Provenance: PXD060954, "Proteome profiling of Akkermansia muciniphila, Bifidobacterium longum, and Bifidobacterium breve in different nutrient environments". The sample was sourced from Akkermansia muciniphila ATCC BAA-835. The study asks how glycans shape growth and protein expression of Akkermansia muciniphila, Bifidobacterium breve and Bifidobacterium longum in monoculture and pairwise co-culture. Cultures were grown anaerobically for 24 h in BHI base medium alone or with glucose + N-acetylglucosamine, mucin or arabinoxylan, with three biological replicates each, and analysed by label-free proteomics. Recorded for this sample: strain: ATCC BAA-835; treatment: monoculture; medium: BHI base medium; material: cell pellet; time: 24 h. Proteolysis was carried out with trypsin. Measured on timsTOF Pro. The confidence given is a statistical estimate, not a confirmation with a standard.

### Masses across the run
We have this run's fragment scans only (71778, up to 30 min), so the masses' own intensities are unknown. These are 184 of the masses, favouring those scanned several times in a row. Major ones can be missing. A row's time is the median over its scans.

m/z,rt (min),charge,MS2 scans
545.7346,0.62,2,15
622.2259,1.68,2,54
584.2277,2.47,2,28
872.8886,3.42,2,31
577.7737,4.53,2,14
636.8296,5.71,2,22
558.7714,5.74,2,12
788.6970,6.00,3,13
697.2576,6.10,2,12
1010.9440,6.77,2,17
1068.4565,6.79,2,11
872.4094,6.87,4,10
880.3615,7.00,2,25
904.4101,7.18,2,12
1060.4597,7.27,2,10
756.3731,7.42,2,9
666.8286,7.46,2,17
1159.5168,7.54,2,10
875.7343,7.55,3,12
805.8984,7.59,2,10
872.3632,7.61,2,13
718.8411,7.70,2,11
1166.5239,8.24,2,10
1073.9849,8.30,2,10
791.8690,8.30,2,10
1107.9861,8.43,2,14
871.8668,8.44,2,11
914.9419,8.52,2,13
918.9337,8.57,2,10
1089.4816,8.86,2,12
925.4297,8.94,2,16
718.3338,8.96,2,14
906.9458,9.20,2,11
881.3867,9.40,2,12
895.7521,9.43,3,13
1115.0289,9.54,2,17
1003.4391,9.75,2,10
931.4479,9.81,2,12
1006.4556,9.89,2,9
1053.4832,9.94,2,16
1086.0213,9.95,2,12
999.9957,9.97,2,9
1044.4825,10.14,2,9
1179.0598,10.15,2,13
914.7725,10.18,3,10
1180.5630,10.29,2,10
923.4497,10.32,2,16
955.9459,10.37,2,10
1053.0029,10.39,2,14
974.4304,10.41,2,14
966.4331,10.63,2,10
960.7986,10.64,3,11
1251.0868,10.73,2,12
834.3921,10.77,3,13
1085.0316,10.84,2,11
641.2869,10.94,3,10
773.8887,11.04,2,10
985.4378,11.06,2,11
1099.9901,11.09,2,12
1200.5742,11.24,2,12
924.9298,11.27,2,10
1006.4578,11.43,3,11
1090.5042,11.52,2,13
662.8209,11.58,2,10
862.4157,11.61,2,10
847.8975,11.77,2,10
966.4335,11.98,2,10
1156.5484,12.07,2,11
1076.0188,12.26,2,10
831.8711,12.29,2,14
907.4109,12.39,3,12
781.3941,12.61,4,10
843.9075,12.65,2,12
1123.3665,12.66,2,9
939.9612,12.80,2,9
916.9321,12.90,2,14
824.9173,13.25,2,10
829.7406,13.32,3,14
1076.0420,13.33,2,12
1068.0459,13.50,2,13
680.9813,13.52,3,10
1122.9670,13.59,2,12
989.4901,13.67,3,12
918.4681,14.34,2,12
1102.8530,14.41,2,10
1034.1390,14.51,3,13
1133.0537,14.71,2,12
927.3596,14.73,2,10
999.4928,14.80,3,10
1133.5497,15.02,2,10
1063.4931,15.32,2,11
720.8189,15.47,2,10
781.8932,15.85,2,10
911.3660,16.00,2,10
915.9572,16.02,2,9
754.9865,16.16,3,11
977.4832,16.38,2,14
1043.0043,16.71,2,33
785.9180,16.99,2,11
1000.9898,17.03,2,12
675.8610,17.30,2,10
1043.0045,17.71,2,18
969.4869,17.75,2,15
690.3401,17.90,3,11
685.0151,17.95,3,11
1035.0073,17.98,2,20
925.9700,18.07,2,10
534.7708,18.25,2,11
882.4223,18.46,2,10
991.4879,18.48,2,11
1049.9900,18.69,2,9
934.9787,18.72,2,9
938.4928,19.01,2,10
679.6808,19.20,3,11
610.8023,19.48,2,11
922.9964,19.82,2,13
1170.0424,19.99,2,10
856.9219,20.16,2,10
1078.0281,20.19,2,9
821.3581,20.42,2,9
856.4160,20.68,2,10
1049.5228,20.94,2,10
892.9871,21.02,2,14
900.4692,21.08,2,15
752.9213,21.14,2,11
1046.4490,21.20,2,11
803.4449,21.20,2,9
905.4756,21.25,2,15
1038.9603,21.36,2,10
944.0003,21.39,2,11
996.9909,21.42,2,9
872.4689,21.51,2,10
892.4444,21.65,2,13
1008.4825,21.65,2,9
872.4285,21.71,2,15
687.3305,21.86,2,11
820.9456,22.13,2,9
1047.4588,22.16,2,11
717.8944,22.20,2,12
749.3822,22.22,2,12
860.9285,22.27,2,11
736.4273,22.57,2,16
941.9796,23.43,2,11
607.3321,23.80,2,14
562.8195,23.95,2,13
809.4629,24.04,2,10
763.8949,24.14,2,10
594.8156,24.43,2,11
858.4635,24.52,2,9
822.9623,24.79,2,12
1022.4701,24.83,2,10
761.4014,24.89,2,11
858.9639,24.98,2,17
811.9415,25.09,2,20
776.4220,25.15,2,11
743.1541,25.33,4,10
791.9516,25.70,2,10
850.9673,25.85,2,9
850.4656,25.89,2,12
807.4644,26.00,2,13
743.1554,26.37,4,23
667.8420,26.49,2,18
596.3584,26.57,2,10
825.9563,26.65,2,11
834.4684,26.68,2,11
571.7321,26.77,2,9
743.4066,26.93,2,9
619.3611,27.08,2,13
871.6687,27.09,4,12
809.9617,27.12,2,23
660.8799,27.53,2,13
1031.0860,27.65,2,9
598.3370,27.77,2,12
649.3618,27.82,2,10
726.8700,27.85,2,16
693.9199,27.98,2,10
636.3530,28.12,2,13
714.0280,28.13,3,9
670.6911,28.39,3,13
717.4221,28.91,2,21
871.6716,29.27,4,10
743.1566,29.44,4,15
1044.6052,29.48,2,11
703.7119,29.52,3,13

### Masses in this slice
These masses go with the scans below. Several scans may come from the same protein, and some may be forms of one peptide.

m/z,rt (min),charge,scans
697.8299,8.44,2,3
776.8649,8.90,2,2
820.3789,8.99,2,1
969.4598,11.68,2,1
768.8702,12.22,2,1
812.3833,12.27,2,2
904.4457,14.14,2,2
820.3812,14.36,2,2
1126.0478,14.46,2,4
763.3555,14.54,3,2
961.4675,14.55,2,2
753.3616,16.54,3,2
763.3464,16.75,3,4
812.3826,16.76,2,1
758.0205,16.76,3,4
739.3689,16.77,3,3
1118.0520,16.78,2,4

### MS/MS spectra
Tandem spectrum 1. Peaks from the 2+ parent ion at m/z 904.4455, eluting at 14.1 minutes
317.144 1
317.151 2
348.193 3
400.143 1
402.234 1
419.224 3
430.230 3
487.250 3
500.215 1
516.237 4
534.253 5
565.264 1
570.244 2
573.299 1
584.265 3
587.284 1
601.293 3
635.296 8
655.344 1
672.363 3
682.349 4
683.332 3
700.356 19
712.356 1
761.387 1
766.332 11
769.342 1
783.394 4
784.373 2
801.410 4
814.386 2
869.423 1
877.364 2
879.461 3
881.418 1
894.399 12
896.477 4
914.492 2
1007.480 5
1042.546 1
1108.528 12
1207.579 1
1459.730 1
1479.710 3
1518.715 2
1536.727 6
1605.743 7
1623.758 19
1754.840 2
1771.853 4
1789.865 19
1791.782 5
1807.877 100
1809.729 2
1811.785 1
Peptide call: AISGTGNVTIQMTDASNK
Estimated confidence: almost certain, 99%
From: Outer membrane autotransporter barrel domain protein (Amuc_0687, B2UPY9)
Marked peaks: 1807.877 [precursor] | 1623.758 [y16] | 700.356 [b8] | 1108.528 [y10] | 894.399 [y8] | 766.332 [y7] | 635.296 [y6] | 1605.743 [y16-H2O] | 1536.727 [y15] | 534.253 [y5] | 1007.480 [y9] | 682.349 [b8-H2O] | 516.237 [y5-H2O] | 783.394 [b9-H2O] | 801.410 [b9] | 896.477 [b10-H2O] | 672.363 [a8] | 419.224 [y4] | 683.332 [b8-NH3] | 487.250 [b6] | 584.265 [b7-NH3] | 348.193 [y3] | 1479.710 [y14] | 430.230 [b5] | 601.293 [b7] | 914.492 [b10] | 784.373 [b9-NH3] | 1518.715 [y15-H2O] | 877.364 [y8-NH3] | 573.299 [a7] | 402.234 [a5] | 1042.546 [b11] | 1207.579 [y11]

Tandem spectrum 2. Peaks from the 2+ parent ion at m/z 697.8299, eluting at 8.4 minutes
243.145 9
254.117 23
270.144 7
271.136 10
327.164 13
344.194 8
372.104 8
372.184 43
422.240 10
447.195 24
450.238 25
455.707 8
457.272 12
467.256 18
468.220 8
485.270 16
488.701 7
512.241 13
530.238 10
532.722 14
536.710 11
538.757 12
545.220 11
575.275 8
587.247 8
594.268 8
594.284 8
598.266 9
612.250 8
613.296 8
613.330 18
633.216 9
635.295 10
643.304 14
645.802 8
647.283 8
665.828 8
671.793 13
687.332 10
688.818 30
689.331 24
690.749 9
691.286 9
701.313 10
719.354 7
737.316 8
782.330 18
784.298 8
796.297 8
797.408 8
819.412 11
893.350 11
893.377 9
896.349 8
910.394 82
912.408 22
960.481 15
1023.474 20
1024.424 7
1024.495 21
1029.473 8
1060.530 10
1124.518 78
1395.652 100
Peptide call: GNVTIQM[+15.9949]TDASNK
Estimated confidence: more likely than not, 80%
From: Outer membrane autotransporter barrel domain protein (Amuc_0687, B2UPY9), if the peptide is right
Marked peaks: 910.394 [y8] | 1124.518 [y10] | 372.184 [b4] | 688.818 [precursor-H2O++] | 254.117 [b3-NH3] | 1023.474 [y9] | 782.330 [y7] | 613.330 [b6] | 467.256 [b5-H2O] | 485.270 [b5] | 512.241 [y9++] | 457.272 [a5] | 635.295 [y6] | 271.136 [b3] | 893.377 [y8-NH3] | 243.145 [a3] | 1029.473 [b10-H2O] | 797.408 [b8-CH4SO] | 344.194 [a4] | 665.828 [precursor-CH4SO++]

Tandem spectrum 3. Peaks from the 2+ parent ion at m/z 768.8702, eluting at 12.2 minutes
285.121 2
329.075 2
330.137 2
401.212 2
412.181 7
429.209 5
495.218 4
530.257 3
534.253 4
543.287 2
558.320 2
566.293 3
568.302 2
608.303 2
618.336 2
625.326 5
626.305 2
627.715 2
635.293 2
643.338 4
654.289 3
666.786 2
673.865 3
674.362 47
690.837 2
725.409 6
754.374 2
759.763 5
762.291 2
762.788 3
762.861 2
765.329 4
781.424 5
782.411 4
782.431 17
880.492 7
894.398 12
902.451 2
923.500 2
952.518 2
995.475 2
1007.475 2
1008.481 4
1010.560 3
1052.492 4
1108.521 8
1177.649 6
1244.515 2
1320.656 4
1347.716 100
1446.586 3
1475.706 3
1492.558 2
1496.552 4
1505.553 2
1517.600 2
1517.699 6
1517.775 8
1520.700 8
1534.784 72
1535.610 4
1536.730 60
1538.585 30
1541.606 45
Against scan 1, the neutral mass is about 271.15 Da lighter. The peaks in common include scan 1's y5, y6, y8, y9 and y10. Moved by the same mass: that scan's b7 to 330.137 (b4 here), b8 to 429.209 (b5 here), b9 to 530.257 (b6 here), b10 to 643.338 (b7 here).
Peptide call: GTGNVTIQMTDASNK
Estimated confidence: more likely than not, 80%
From: Outer membrane autotransporter barrel domain protein (Amuc_0687, B2UPY9), if the peptide is right
Marked peaks: 1536.730 [precursor] | 894.398 [y8] | 1108.521 [y10] | 412.181 [b5-NH3] | 429.209 [b5] | 625.326 [b7-H2O] | 534.253 [y5] | 643.338 [b7] | 530.257 [b6] | 1007.475 [y9] | 635.293 [y6] | 330.137 [b4] | 902.451 [b9] | 626.305 [b7-NH3] | 401.212 [y4-H2O] | 754.374 [b8-NH3]

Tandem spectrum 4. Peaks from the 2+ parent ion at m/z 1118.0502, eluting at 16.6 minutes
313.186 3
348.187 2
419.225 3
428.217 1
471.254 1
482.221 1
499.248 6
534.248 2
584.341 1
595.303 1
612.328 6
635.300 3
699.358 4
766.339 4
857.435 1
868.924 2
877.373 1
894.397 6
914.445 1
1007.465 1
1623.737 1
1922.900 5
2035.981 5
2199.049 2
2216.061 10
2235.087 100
Relative to scan 1, this peptide measures about 427.21 Da heavier. Shared peaks include scan 1's y3, y4, y5, y6, y7, y8, y9 and y16. Moved by the same mass: scan 1's b5 to 857.435 (b9 here), b6 to 914.445 (b10 here).
Peptide call: AQLN[+0.9840]AISGTGNVTIQMTDASNK
Estimated confidence: almost certain, 98%
From: Outer membrane autotransporter barrel domain protein (Amuc_0687, B2UPY9)
Marked peaks: 2235.087 [precursor] | 894.397 [y8] | 612.328 [b6] | 499.248 [b5] | 2035.981 [y20] | 1922.900 [y19] | 699.358 [b7] | 766.339 [y7] | 419.225 [y4] | 635.300 [y6] | 313.186 [b3] | 534.248 [y5] | 348.187 [y3] | 868.924 [y17++] | 595.303 [b6-NH3] | 584.341 [a6] | 428.217 [b4] | 857.435 [b9] | 482.221 [b5-NH3] | 471.254 [a5] | 1007.465 [y9] | 1623.737 [y16] | 877.373 [y8-NH3] | 914.445 [b10]

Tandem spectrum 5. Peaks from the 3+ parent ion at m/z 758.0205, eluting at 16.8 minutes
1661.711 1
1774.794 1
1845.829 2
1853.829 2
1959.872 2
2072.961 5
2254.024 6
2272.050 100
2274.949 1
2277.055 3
Peptide call: AQLNAISGTGNVTIQMTDASNK + a calcium ion in place of two protons (+37.947 Da) (site open)
Estimated confidence: about even, 40%
From: Outer membrane autotransporter barrel domain protein (Amuc_0687, B2UPY9), if the peptide is right
Marked peaks: 2272.050 [precursor] | 2072.961 [y20] | 1959.872 [y19] | 1845.829 [y18] | 1853.829 [b18] | 1661.711 [y16] | 1774.794 [y17]

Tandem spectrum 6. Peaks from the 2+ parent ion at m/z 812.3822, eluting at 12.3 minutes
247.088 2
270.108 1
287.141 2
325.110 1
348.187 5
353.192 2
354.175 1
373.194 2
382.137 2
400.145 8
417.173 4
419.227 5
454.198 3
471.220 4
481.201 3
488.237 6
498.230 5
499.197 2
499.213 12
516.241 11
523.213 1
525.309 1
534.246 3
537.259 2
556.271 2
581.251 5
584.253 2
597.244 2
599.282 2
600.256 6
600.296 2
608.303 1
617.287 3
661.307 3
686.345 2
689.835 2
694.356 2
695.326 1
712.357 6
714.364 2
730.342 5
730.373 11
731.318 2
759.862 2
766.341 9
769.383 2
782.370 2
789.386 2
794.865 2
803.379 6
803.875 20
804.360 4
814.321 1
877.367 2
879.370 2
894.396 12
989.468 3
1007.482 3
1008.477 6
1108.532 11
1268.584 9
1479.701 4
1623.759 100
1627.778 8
Compared with scan 1, the neutral mass is about 184.13 Da lighter. The peaks in common include that scan's y3, y4, y5, y7, y8, y9, y10 and y14. Shifted by that mass: that scan's b7 to 417.173 (b5 here), b8 to 516.241 (b6 here), b9 to 617.287 (b7 here), b10 to 730.373 (b8 here).
Peptide call: SGTGNVTIQMTDASNK
Estimated confidence: almost certain, 99%
From: Outer membrane autotransporter barrel domain protein (Amuc_0687, B2UPY9)
Marked peaks: 1623.759 [precursor] | 803.875 [precursor-NH3++] | 894.396 [y8] | 499.213 [b6-NH3] | 1108.532 [y10] | 516.241 [b6] | 730.373 [b8] | 766.341 [y7] | 400.145 [b5-NH3] | 600.256 [b7-NH3] | 803.379 [precursor-H2O++] | 712.357 [b8-H2O] | 498.230 [b6-H2O] | 419.227 [y4] | 348.187 [y3] | 417.173 [b5] | 1479.701 [y14] | 1007.482 [y9] | 617.287 [b7] | 989.468 [b10] | 534.246 [y5] | 877.367 [y8-NH3] | 759.862 [y15-H2O++] | 599.282 [b7-H2O] | 689.835 [y13++]

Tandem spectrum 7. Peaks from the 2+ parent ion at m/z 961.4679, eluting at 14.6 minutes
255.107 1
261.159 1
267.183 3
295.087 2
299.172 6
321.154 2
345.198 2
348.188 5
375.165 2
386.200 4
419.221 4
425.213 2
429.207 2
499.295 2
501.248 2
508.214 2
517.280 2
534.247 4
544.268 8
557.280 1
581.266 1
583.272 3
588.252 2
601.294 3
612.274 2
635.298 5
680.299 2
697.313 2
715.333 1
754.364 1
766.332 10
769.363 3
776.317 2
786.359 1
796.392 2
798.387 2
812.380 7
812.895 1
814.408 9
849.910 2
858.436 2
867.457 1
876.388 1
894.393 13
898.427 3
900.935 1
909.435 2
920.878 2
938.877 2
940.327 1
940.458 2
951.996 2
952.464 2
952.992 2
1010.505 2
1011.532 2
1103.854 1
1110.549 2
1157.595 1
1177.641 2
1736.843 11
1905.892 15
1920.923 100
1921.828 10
Against scan 1, this peptide measures about 114.04 Da heavier. The peaks in common include that scan's y3, y4, y5, y6, y7 and y8. Shifted by that mass: scan 1's b5 to 544.268 (b6 here), b6 to 601.294 (b7 here), b7 to 715.333 (b8 here), b8 to 814.408 (b9 here).
Peptide call: NAISGTGNVTIQMTDASNK
Estimated confidence: almost certain, 99%
From: Outer membrane autotransporter barrel domain protein (Amuc_0687, B2UPY9)
Marked peaks: 894.393 [y8] | 1736.843 [y17] | 766.332 [y7] | 814.408 [b9] | 544.268 [b6] | 812.380 [y16++] | 299.172 [b3] | 635.298 [y6] | 348.188 [y3] | 419.221 [y4] | 386.200 [b4] | 534.247 [y5] | 583.272 [b7-H2O] | 601.294 [b7] | 898.427 [b10-NH3] | 796.392 [b9-H2O] | 952.464 [precursor-H2O++] | 697.313 [b8-H2O] | 425.213 [b5-H2O] | 261.159 [y2] | 715.333 [b8] | 876.388 [y8-H2O]

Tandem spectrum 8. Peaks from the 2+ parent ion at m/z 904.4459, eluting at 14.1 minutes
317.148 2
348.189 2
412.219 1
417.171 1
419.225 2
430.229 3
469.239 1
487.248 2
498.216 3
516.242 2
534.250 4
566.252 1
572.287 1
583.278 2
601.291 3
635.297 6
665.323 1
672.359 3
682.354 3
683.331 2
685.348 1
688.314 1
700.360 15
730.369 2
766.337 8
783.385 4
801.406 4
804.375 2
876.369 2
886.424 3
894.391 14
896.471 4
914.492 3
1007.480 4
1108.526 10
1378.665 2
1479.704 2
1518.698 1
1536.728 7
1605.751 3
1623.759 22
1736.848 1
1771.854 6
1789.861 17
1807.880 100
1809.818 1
The same precursor as scan 1 and at about the same time. The peaks in common include scan 1's y6, y7, y8, y9, y10, y14, y15 and y16.
Peptide call: AISGTGNVTIQMTDASNK
Estimated confidence: almost certain, 99%
From: Outer membrane autotransporter barrel domain protein (Amuc_0687, B2UPY9)
Marked peaks: 1807.880 [precursor] | 1623.759 [y16] | 700.360 [b8] | 894.391 [y8] | 1108.526 [y10] | 766.337 [y7] | 1536.728 [y15] | 635.297 [y6] | 1007.480 [y9] | 534.250 [y5] | 801.406 [b9] | 682.354 [b8-H2O] | 914.492 [b10] | 1605.751 [y16-H2O] | 601.291 [b7] | 430.229 [b5] | 516.242 [y5-H2O] | 683.331 [b8-NH3] | 419.225 [y4] | 348.189 [y3] | 583.278 [b7-H2O] | 1479.704 [y14] | 487.248 [b6] | 1378.665 [y13] | 1736.848 [y17] | 412.219 [b5-H2O] | 469.239 [b6-H2O]

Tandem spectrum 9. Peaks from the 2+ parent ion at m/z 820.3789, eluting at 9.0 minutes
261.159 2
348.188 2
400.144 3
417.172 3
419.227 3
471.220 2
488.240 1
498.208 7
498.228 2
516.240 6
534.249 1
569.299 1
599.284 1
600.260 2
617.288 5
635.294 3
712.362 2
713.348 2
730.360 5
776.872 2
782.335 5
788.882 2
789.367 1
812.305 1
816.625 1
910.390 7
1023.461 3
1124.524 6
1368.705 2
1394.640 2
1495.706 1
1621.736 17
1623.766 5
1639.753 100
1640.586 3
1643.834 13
Against scan 6, this peptide measures about 15.99 Da heavier. Shared peaks include that scan's b5, b6, b7, b8, y3, y4 and y5. Shifted by that mass: that scan's y7 to 782.335, y8 to 910.390, y9 to 1023.461, y10 to 1124.524, y14 to 1495.706.
Peptide call: SGTGNVTIQM[+15.9949]TDASNK
Estimated confidence: almost certain, 99%
From: Outer membrane autotransporter barrel domain protein (Amuc_0687, B2UPY9)
Marked peaks: 1639.753 [precursor] | 910.390 [y8] | 516.240 [b6] | 1124.524 [y10] | 730.360 [b8] | 617.288 [b7] | 782.335 [y7] | 419.227 [y4] | 1023.461 [y9] | 400.144 [b5-NH3] | 417.172 [b5] | 635.294 [y6] | 713.348 [b8-NH3] | 776.872 [y15++] | 348.188 [y3] | 600.260 [b7-NH3] | 712.362 [b8-H2O] | 261.159 [y2] | 1394.640 [y13] | 498.228 [b6-H2O] | 599.284 [b7-H2O] | 534.249 [y5] | 1495.706 [y14]

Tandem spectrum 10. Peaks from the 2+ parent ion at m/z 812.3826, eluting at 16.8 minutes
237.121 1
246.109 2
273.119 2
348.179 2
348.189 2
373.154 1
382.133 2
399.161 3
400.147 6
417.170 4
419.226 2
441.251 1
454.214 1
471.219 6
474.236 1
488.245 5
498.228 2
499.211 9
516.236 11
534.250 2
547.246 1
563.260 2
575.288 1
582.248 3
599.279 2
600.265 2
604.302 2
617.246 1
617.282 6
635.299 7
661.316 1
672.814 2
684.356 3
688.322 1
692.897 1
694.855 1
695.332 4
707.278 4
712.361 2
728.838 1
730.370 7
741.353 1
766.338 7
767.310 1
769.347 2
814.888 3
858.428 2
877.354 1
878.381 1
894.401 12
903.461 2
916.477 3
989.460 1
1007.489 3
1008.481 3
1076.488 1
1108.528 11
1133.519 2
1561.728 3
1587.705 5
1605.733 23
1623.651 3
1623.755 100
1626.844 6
Same precursor as scan 6, but 4 min later. Shared peaks include that scan's b10, y3, y4, y5, y7, y8, y9 and y10.
Peptide call: SGTGNVTIQMTDASNK
Estimated confidence: almost certain, 99%
From: Outer membrane autotransporter barrel domain protein (Amuc_0687, B2UPY9)
Marked peaks: 1623.755 [precursor] | 894.401 [y8] | 516.236 [b6] | 1108.528 [y10] | 499.211 [b6-NH3] | 766.338 [y7] | 730.370 [b8] | 635.299 [y6] | 400.147 [b5-NH3] | 617.282 [b7] | 488.245 [a6] | 417.170 [b5] | 399.161 [b5-H2O] | 1007.489 [y9] | 419.226 [y4] | 534.250 [y5] | 858.428 [b9] | 599.279 [b7-H2O] | 712.361 [b8-H2O] | 604.302 [y11++] | 498.228 [b6-H2O] | 348.189 [y3] | 600.265 [b7-NH3] | 246.109 [b3] | 273.119 [int TGN] | 661.316 [y12++] | 989.460 [b10] | 474.236 [int TIQM]

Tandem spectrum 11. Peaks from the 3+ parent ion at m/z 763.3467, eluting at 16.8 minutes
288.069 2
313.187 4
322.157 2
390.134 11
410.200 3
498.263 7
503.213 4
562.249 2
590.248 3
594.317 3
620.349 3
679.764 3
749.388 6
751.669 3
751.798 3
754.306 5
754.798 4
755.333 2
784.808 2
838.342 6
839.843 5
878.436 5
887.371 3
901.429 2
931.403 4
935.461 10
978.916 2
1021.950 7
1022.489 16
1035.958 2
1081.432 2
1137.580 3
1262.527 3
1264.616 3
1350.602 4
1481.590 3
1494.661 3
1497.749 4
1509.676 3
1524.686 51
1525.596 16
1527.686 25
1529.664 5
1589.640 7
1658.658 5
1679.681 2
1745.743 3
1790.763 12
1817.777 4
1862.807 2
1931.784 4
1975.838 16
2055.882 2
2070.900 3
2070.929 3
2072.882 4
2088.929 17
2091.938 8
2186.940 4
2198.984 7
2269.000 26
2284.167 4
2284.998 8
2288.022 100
Peptide call: unknown

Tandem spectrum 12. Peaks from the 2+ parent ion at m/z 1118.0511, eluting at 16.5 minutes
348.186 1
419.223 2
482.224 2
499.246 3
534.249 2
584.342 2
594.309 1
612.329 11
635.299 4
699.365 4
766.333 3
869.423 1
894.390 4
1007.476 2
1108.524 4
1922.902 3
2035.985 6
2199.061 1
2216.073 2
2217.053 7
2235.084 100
The same precursor as scan 4 and at about the same time. Recurring here: that scan's y4, y5, y6, y7, y8, y9, y19 and y20.
Peptide call: AQLN[+0.9840]AISGTGNVTIQMTDASNK
Estimated confidence: highly likely, 95%
From: Outer membrane autotransporter barrel domain protein (Amuc_0687, B2UPY9)
Marked peaks: 2235.084 [precursor] | 612.329 [b6] | 2035.985 [y20] | 635.299 [y6] | 894.390 [y8] | 699.365 [b7] | 1108.524 [y10] | 499.246 [b5] | 1922.902 [y19] | 766.333 [y7] | 534.249 [y5] | 1007.476 [y9] | 419.223 [y4] | 482.224 [b5-NH3] | 348.186 [y3]

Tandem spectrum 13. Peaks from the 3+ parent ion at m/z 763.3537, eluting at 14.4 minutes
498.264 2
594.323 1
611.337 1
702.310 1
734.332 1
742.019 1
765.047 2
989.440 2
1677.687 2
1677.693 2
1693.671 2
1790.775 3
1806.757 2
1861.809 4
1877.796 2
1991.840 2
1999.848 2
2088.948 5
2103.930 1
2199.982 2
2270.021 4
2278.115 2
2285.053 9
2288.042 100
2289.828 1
Peptide call: AQLNAISGTGNVTIQM[+15.9949]TDASNK with a calcium ion in place of two protons (+37.947 Da) (unlocalised)
Estimated confidence: about even, 40%
From: Outer membrane autotransporter barrel domain protein (Amuc_0687, B2UPY9), if the peptide is right
Marked peaks: 2288.042 [precursor] | 2088.948 [y20] | 1861.809 [y18] | 1790.775 [y17] | 1677.693 [y16] | 2199.982 [y21-NH3] | 498.264 [b5] | 742.019 [precursor-CH4SO+++] | 594.323 [b6-NH3]

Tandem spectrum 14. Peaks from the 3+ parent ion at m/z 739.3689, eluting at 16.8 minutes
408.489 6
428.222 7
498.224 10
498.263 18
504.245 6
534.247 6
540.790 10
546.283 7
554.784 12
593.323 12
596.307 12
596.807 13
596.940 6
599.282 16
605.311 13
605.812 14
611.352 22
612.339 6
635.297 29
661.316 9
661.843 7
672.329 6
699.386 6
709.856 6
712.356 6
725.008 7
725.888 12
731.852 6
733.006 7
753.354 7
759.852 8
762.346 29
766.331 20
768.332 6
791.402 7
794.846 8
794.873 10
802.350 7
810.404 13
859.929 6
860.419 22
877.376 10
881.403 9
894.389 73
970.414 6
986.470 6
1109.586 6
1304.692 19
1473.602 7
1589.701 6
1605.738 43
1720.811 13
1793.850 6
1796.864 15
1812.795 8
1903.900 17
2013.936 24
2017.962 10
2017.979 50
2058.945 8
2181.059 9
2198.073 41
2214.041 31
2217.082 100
Peptide call: AQLNAISGT[-18.0106]GNVTIQMTDASNK
Estimated confidence: less likely, 25%
Close rivals: AQLNAIS[-18.0106]GTGNVTIQMTDASNK, less likely, 10%
The doubt is over which residue is modified.
From: Outer membrane autotransporter barrel domain protein (Amuc_0687, B2UPY9), if the peptide is right
Marked peaks, taking the likeliest candidate: 894.389 [y8] | 1605.738 [y16] | 635.297 [y6] | 611.352 [b6] | 766.331 [y7] | 1304.692 [b14-H2O] | 498.263 [b5] | 1903.900 [y19] | 877.376 [y8-NH3] | 794.873 [y16-NH3++] | 661.316 [y12++] | 759.852 [y15++] | 859.929 [y17++] | 534.247 [y5] | 504.245 [y9++]

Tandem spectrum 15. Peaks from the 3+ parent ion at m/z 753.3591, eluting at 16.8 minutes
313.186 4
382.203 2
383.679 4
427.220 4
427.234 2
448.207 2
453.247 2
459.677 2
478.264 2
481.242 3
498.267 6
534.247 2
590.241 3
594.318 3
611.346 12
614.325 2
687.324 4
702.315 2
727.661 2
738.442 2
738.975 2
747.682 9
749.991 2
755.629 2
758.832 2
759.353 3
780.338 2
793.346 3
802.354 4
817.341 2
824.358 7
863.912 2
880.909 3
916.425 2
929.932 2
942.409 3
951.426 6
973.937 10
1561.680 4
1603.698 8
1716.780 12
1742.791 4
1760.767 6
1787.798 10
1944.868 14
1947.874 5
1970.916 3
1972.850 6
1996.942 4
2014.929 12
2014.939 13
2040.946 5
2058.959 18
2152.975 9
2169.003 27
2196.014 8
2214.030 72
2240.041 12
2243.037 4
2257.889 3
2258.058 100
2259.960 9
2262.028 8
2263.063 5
Peptide call: no peptide assigned

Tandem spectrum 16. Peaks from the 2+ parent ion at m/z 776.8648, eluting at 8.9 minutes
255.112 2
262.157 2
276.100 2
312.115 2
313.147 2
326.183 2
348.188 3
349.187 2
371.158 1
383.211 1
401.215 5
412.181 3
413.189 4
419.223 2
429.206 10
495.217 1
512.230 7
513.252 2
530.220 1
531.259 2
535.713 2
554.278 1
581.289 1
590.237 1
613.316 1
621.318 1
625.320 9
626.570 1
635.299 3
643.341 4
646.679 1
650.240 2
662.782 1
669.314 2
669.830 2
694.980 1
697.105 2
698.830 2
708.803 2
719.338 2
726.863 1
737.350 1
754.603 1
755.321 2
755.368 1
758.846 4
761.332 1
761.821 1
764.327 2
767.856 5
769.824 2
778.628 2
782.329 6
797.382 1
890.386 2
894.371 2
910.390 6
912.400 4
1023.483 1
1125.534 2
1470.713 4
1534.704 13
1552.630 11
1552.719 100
Compared with scan 9, the neutral mass is about 87.03 Da lighter. Shared peaks include scan 9's y3, y4, y6, y7, y8 and y9. Shifted by that mass: that scan's b6 to 429.206 (b5 here), b8 to 643.341 (b7 here).
Peptide call: GTGNVTIQM[+15.9949]TDASNK
Estimated confidence: almost certain, 99%
From: Outer membrane autotransporter barrel domain protein (Amuc_0687, B2UPY9)
Marked peaks: 1552.719 [precursor] | 429.206 [b5] | 625.320 [b7-H2O] | 910.390 [y8] | 782.329 [y7] | 401.215 [y4-H2O] | 767.856 [precursor-H2O++] | 643.341 [b7] | 412.181 [b5-NH3] | 635.299 [y6] | 348.188 [y3] | 669.314 [y12++] | 419.223 [y4] | 764.327 [y7-H2O] | 1023.483 [y9]

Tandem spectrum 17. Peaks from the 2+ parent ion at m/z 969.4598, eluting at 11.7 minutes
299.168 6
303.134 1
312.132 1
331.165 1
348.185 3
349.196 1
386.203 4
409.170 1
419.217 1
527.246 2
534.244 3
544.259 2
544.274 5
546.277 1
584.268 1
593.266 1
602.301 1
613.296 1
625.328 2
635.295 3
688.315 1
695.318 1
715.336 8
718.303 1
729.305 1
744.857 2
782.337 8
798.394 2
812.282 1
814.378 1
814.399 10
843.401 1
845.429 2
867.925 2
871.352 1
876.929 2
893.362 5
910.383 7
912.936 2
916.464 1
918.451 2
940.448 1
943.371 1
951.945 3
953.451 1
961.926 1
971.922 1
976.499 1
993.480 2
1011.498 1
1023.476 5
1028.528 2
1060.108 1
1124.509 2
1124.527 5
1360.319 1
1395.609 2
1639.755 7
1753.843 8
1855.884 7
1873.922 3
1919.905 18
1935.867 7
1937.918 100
Against scan 7, this peptide measures about 15.98 Da heavier. Recurring here: that scan's b4, b6, b8, b9, y3, y4, y5 and y6. Moved by the same mass: that scan's y8 to 910.383.
Peptide call: NAISGTGNVTIQM[+15.9949]TDASNK
Estimated confidence: almost certain, 99%
From: Outer membrane autotransporter barrel domain protein (Amuc_0687, B2UPY9)
Marked peaks: 1937.918 [precursor] | 814.399 [b9] | 715.336 [b8] | 782.337 [y7] | 1639.755 [y16] | 910.383 [y8] | 299.168 [b3] | 1124.527 [y10] | 893.362 [y8-NH3] | 1023.476 [y9] | 544.274 [b6] | 386.203 [b4] | 534.244 [y5] | 635.295 [y6] | 348.185 [y3] | 876.929 [y17++] | 1028.528 [b11] | 527.246 [b6-NH3] | 867.925 [y17-H2O++] | 331.165 [y3-NH3] | 584.268 [b7-NH3] | 419.217 [y4] | 1011.498 [b11-NH3]

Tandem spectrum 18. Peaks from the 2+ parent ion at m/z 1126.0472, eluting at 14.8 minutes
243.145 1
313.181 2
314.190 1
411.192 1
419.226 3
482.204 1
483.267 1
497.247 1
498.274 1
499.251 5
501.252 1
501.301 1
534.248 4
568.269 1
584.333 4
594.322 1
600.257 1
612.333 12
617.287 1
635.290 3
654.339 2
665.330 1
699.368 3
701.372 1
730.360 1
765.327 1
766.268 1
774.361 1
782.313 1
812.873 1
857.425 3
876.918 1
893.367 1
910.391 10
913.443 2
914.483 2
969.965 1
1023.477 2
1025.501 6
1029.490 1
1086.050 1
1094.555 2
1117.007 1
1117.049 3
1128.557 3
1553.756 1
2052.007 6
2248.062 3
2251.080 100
Compared with scan 12, this peptide measures about 15.99 Da heavier. Recurring here: that scan's b5, b6, b7, y4, y5 and y6. Shifted by that mass: that scan's y8 to 910.391, y9 to 1023.477, y20 to 2052.007.
Peptide call: AQLN[+0.9840]AISGTGNVTIQM[+15.9949]TDASNK
Estimated confidence: highly likely, 95%
From: Outer membrane autotransporter barrel domain protein (Amuc_0687, B2UPY9)
Marked peaks: 2251.080 [precursor] | 612.333 [b6] | 910.391 [y8] | 2052.007 [y20] | 499.251 [b5] | 534.248 [y5] | 419.226 [y4] | 1117.049 [precursor-H2O++] | 857.425 [b9] | 635.290 [y6] | 699.368 [b7] | 1023.477 [y9] | 313.181 [b3] | 243.145 [y2-H2O] | 893.367 [y8-NH3] | 594.322 [b6-H2O] | 617.287 [y6-H2O] | 876.918 [y17++] | 411.192 [b4-NH3] | 969.965 [y19++]

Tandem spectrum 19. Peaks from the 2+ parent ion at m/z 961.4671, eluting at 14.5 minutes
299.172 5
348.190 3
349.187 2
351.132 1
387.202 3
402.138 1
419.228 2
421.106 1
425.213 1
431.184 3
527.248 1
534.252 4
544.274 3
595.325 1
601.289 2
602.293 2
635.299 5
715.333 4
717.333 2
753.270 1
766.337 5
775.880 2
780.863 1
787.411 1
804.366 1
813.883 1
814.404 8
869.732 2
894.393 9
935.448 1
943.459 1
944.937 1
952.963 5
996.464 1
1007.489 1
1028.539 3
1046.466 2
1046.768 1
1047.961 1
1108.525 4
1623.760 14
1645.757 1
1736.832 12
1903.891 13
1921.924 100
The same precursor as scan 7 and at about the same time. The peaks in common include that scan's b9, y3, y4, y5, y6, y7, y8 and y17.
Peptide call: NAISGTGNVTIQMTDASNK
Estimated confidence: almost certain, 99%
From: Outer membrane autotransporter barrel domain protein (Amuc_0687, B2UPY9)
Marked peaks: 1921.924 [precursor] | 1623.760 [y16] | 1736.832 [y17] | 894.393 [y8] | 814.404 [b9] | 766.337 [y7] | 952.963 [precursor-NH3++] | 635.299 [y6] | 299.172 [b3] | 1108.525 [y10] | 715.333 [b8] | 534.252 [y5] | 348.190 [y3] | 1028.539 [b11] | 544.274 [b6] | 419.228 [y4] | 601.289 [b7] | 527.248 [b6-NH3] | 425.213 [b5-H2O] | 1007.489 [y9]

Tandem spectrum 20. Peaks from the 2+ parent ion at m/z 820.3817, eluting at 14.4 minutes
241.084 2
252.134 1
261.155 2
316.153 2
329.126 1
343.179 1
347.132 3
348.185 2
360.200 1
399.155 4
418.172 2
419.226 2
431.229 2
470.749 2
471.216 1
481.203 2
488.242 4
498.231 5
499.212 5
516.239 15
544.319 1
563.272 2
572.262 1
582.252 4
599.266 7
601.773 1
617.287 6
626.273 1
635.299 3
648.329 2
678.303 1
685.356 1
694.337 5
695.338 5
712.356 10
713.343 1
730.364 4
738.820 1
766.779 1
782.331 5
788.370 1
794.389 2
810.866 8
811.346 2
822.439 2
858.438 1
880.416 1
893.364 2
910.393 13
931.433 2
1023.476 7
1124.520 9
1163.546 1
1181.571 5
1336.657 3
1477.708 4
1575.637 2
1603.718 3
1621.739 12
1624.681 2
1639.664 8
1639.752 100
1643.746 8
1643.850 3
Same precursor as scan 9, but 5 min later. Recurring here: scan 9's y2, y3, y4, y6, y7, y8, y9 and y10.
Peptide call: SGTGNVTIQM[+15.9949]TDASNK
Estimated confidence: almost certain, 99%
From: Outer membrane autotransporter barrel domain protein (Amuc_0687, B2UPY9)
Marked peaks: 1639.752 [precursor] | 516.239 [b6] | 910.393 [y8] | 712.356 [b8-H2O] | 1124.520 [y10] | 1023.476 [y9] | 617.287 [b7] | 498.231 [b6-H2O] | 499.212 [b6-NH3] | 782.331 [y7] | 730.364 [b8] | 488.242 [a6] | 399.155 [b5-H2O] | 1477.708 [y14-H2O] | 635.299 [y6] | 261.155 [y2] | 419.226 [y4] | 348.185 [y3] | 893.364 [y8-NH3] | 858.438 [b9] | 713.343 [b8-NH3]

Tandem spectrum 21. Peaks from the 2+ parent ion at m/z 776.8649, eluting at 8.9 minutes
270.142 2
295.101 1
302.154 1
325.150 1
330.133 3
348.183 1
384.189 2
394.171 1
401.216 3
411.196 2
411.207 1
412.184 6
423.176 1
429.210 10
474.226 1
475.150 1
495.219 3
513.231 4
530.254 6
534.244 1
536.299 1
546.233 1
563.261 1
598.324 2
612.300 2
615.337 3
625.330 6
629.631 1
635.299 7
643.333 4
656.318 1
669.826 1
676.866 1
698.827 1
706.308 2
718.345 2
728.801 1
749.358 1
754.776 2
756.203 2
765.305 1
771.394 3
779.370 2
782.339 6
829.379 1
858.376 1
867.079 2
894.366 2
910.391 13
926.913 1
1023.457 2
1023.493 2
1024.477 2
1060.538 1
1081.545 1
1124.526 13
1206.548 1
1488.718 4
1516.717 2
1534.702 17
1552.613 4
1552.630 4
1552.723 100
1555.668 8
The same precursor as scan 16 and at about the same time. Shared peaks include that scan's b5, b7, y3, y6, y7, y8 and y9.
Peptide call: GTGNVTIQM[+15.9949]TDASNK
Estimated confidence: almost certain, 99%
From: Outer membrane autotransporter barrel domain protein (Amuc_0687, B2UPY9)
Marked peaks: 1552.723 [precursor] | 1124.526 [y10] | 910.391 [y8] | 429.210 [b5] | 635.299 [y6] | 412.184 [b5-NH3] | 625.330 [b7-H2O] | 530.254 [b6] | 782.339 [y7] | 643.333 [b7] | 513.231 [b6-NH3] | 401.216 [y4-H2O] | 771.394 [b8] | 612.300 [y11++] | 411.196 [b5-H2O] | 1023.493 [y9] | 348.183 [y3] | 1206.548 [y11-NH3] | 534.244 [y5] | 765.305 [y7-NH3]

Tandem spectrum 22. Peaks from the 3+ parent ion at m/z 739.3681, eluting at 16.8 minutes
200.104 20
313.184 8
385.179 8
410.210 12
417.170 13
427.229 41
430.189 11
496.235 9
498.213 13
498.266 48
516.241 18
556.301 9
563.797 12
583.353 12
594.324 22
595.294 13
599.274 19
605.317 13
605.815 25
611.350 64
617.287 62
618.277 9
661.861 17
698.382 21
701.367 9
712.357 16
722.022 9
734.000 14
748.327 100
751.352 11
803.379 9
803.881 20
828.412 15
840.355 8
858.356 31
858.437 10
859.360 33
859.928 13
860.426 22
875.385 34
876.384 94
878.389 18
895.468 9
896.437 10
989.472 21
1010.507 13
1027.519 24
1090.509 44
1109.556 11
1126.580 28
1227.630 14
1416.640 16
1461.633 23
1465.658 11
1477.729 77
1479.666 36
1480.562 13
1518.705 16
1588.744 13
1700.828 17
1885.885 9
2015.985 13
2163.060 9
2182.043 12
Peptide call: AQLNAISGTGNVTIQMTDAS[-18.0106]NK
Estimated confidence: about even, 50%
Close rivals: AQLNAISGTGNVTIQMTD[-18.0106]ASNK, less likely, 35%
The doubt is over which residue is modified.
From: Outer membrane autotransporter barrel domain protein (Amuc_0687, B2UPY9)
Marked peaks, taking the likeliest candidate: 748.327 [y7] | 876.384 [y8] | 611.350 [b6] | 617.287 [y6] | 498.266 [b5] | 1090.509 [y10] | 427.229 [b4] | 859.360 [y8-NH3] | 1126.580 [b12] | 1027.519 [b11] | 860.426 [y17++ isotope] | 594.324 [b6-NH3] | 698.382 [b7] | 989.472 [y9] | 200.104 [b2] | 599.274 [y6-H2O] | 516.241 [y5] | 1700.828 [y17-H2O] | 1518.705 [y15] | 1227.630 [b13] | 595.294 [y11++] | 859.928 [y17++] | 583.353 [a6] | 1109.556 [b12-NH3] | 430.189 [y8-NH3++] | 751.352 [y15-NH3++] | 896.437 [b10-NH3] | 1885.885 [y19-H2O] | 803.379 [y16++] | 895.468 [b10-H2O] | 313.184 [b3]

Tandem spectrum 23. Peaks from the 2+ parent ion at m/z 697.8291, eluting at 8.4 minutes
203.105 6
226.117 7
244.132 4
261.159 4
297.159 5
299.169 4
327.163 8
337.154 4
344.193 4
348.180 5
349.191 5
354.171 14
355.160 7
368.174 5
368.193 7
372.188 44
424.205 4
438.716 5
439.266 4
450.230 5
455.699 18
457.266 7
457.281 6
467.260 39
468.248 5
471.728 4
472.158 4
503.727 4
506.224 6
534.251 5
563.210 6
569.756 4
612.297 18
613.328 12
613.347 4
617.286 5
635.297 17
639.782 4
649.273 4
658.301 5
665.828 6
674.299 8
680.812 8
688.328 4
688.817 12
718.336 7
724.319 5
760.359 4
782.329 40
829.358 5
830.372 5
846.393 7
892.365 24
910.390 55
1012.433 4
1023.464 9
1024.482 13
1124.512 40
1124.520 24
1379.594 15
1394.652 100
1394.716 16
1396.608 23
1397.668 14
Relative to scan 16, the neutral mass is about 158.07 Da lighter. The peaks in common include that scan's y6, y7, y8 and y9. Shifted by that mass: scan 16's y4 to 261.159 (y2 here).
Peptide call: GNVTIQM[+15.9949]TDASNK
Estimated confidence: almost certain, 99%
From: Outer membrane autotransporter barrel domain protein (Amuc_0687, B2UPY9)
Marked peaks: 1394.652 [precursor] | 910.390 [y8] | 372.188 [b4] | 782.329 [y7] | 467.260 [b5-H2O] | 1124.520 [y10] | 612.297 [y11++] | 455.699 [y8++] | 635.297 [y6] | 354.171 [b4-H2O] | 688.817 [precursor-H2O++] | 613.328 [b6] | 1023.464 [y9] | 718.336 [y7-CH4SO] | 355.160 [b4-NH3] | 846.393 [y8-CH4SO] | 665.828 [precursor-CH4SO++] | 534.251 [y5] | 617.286 [y6-H2O] | 468.248 [b5-NH3] | 261.159 [y2] | 244.132 [y2-NH3] | 344.193 [a4] | 503.727 [y9-NH3++] | 760.359 [b7]

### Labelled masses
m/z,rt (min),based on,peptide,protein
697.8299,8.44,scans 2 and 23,GNVTIQM[+15.9949]TDASNK,Outer membrane autotransporter barrel domain protein (B2UPY9)
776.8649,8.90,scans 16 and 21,GTGNVTIQM[+15.9949]TDASNK,Outer membrane autotransporter barrel domain protein (B2UPY9)
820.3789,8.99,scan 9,SGTGNVTIQM[+15.9949]TDASNK,Outer membrane autotransporter barrel domain protein (B2UPY9)
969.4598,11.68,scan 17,NAISGTGNVTIQM[+15.9949]TDASNK,Outer membrane autotransporter barrel domain protein (B2UPY9)
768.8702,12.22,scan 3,GTGNVTIQMTDASNK (uncertain),"Outer membrane autotransporter barrel domain protein (B2UPY9), if the peptide is right"
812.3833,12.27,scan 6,SGTGNVTIQMTDASNK,Outer membrane autotransporter barrel domain protein (B2UPY9)
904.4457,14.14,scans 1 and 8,AISGTGNVTIQMTDASNK,Outer membrane autotransporter barrel domain protein (B2UPY9)
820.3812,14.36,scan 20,SGTGNVTIQM[+15.9949]TDASNK,Outer membrane autotransporter barrel domain protein (B2UPY9)
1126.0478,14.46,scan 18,AQLN[+0.9840]AISGTGNVTIQM[+15.9949]TDASNK,Outer membrane autotransporter barrel domain protein (B2UPY9)
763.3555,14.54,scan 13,AQLNAISGTGNVTIQM[+15.9949]TDASNK with a calcium ion in place of two protons (+37.947 Da) (unlocalised) (only a guess),"Outer membrane autotransporter barrel domain protein (B2UPY9), if the peptide is right"
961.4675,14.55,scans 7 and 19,NAISGTGNVTIQMTDASNK,Outer membrane autotransporter barrel domain protein (B2UPY9)
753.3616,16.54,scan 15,no label,-
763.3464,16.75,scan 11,no label,-
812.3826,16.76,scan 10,SGTGNVTIQMTDASNK,Outer membrane autotransporter barrel domain protein (B2UPY9)
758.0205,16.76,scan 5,AQLNAISGTGNVTIQMTDASNK with a calcium ion in place of two protons (+37.947 Da) (unlocalised) (only a guess),"Outer membrane autotransporter barrel domain protein (B2UPY9), if the peptide is right"
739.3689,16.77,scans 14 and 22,AQLNAISGTGNVTIQMTDAS[-18.0106]NK (site uncertain),Outer membrane autotransporter barrel domain protein (B2UPY9)
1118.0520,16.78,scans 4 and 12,AQLN[+0.9840]AISGTGNVTIQMTDASNK,Outer membrane autotransporter barrel domain protein (B2UPY9)

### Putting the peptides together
- Scans 1, 4, 6, 7, 8, 9, 10, 12, 16, 17, 18, 19, 20, 21, 22 and 23: 6 peptides of Outer membrane autotransporter barrel domain protein (Amuc_0687, B2UPY9). These scans cover residues 64-85 of its 1044 residues. Scans 2, 3, 5, 13 and 14 may belong here too.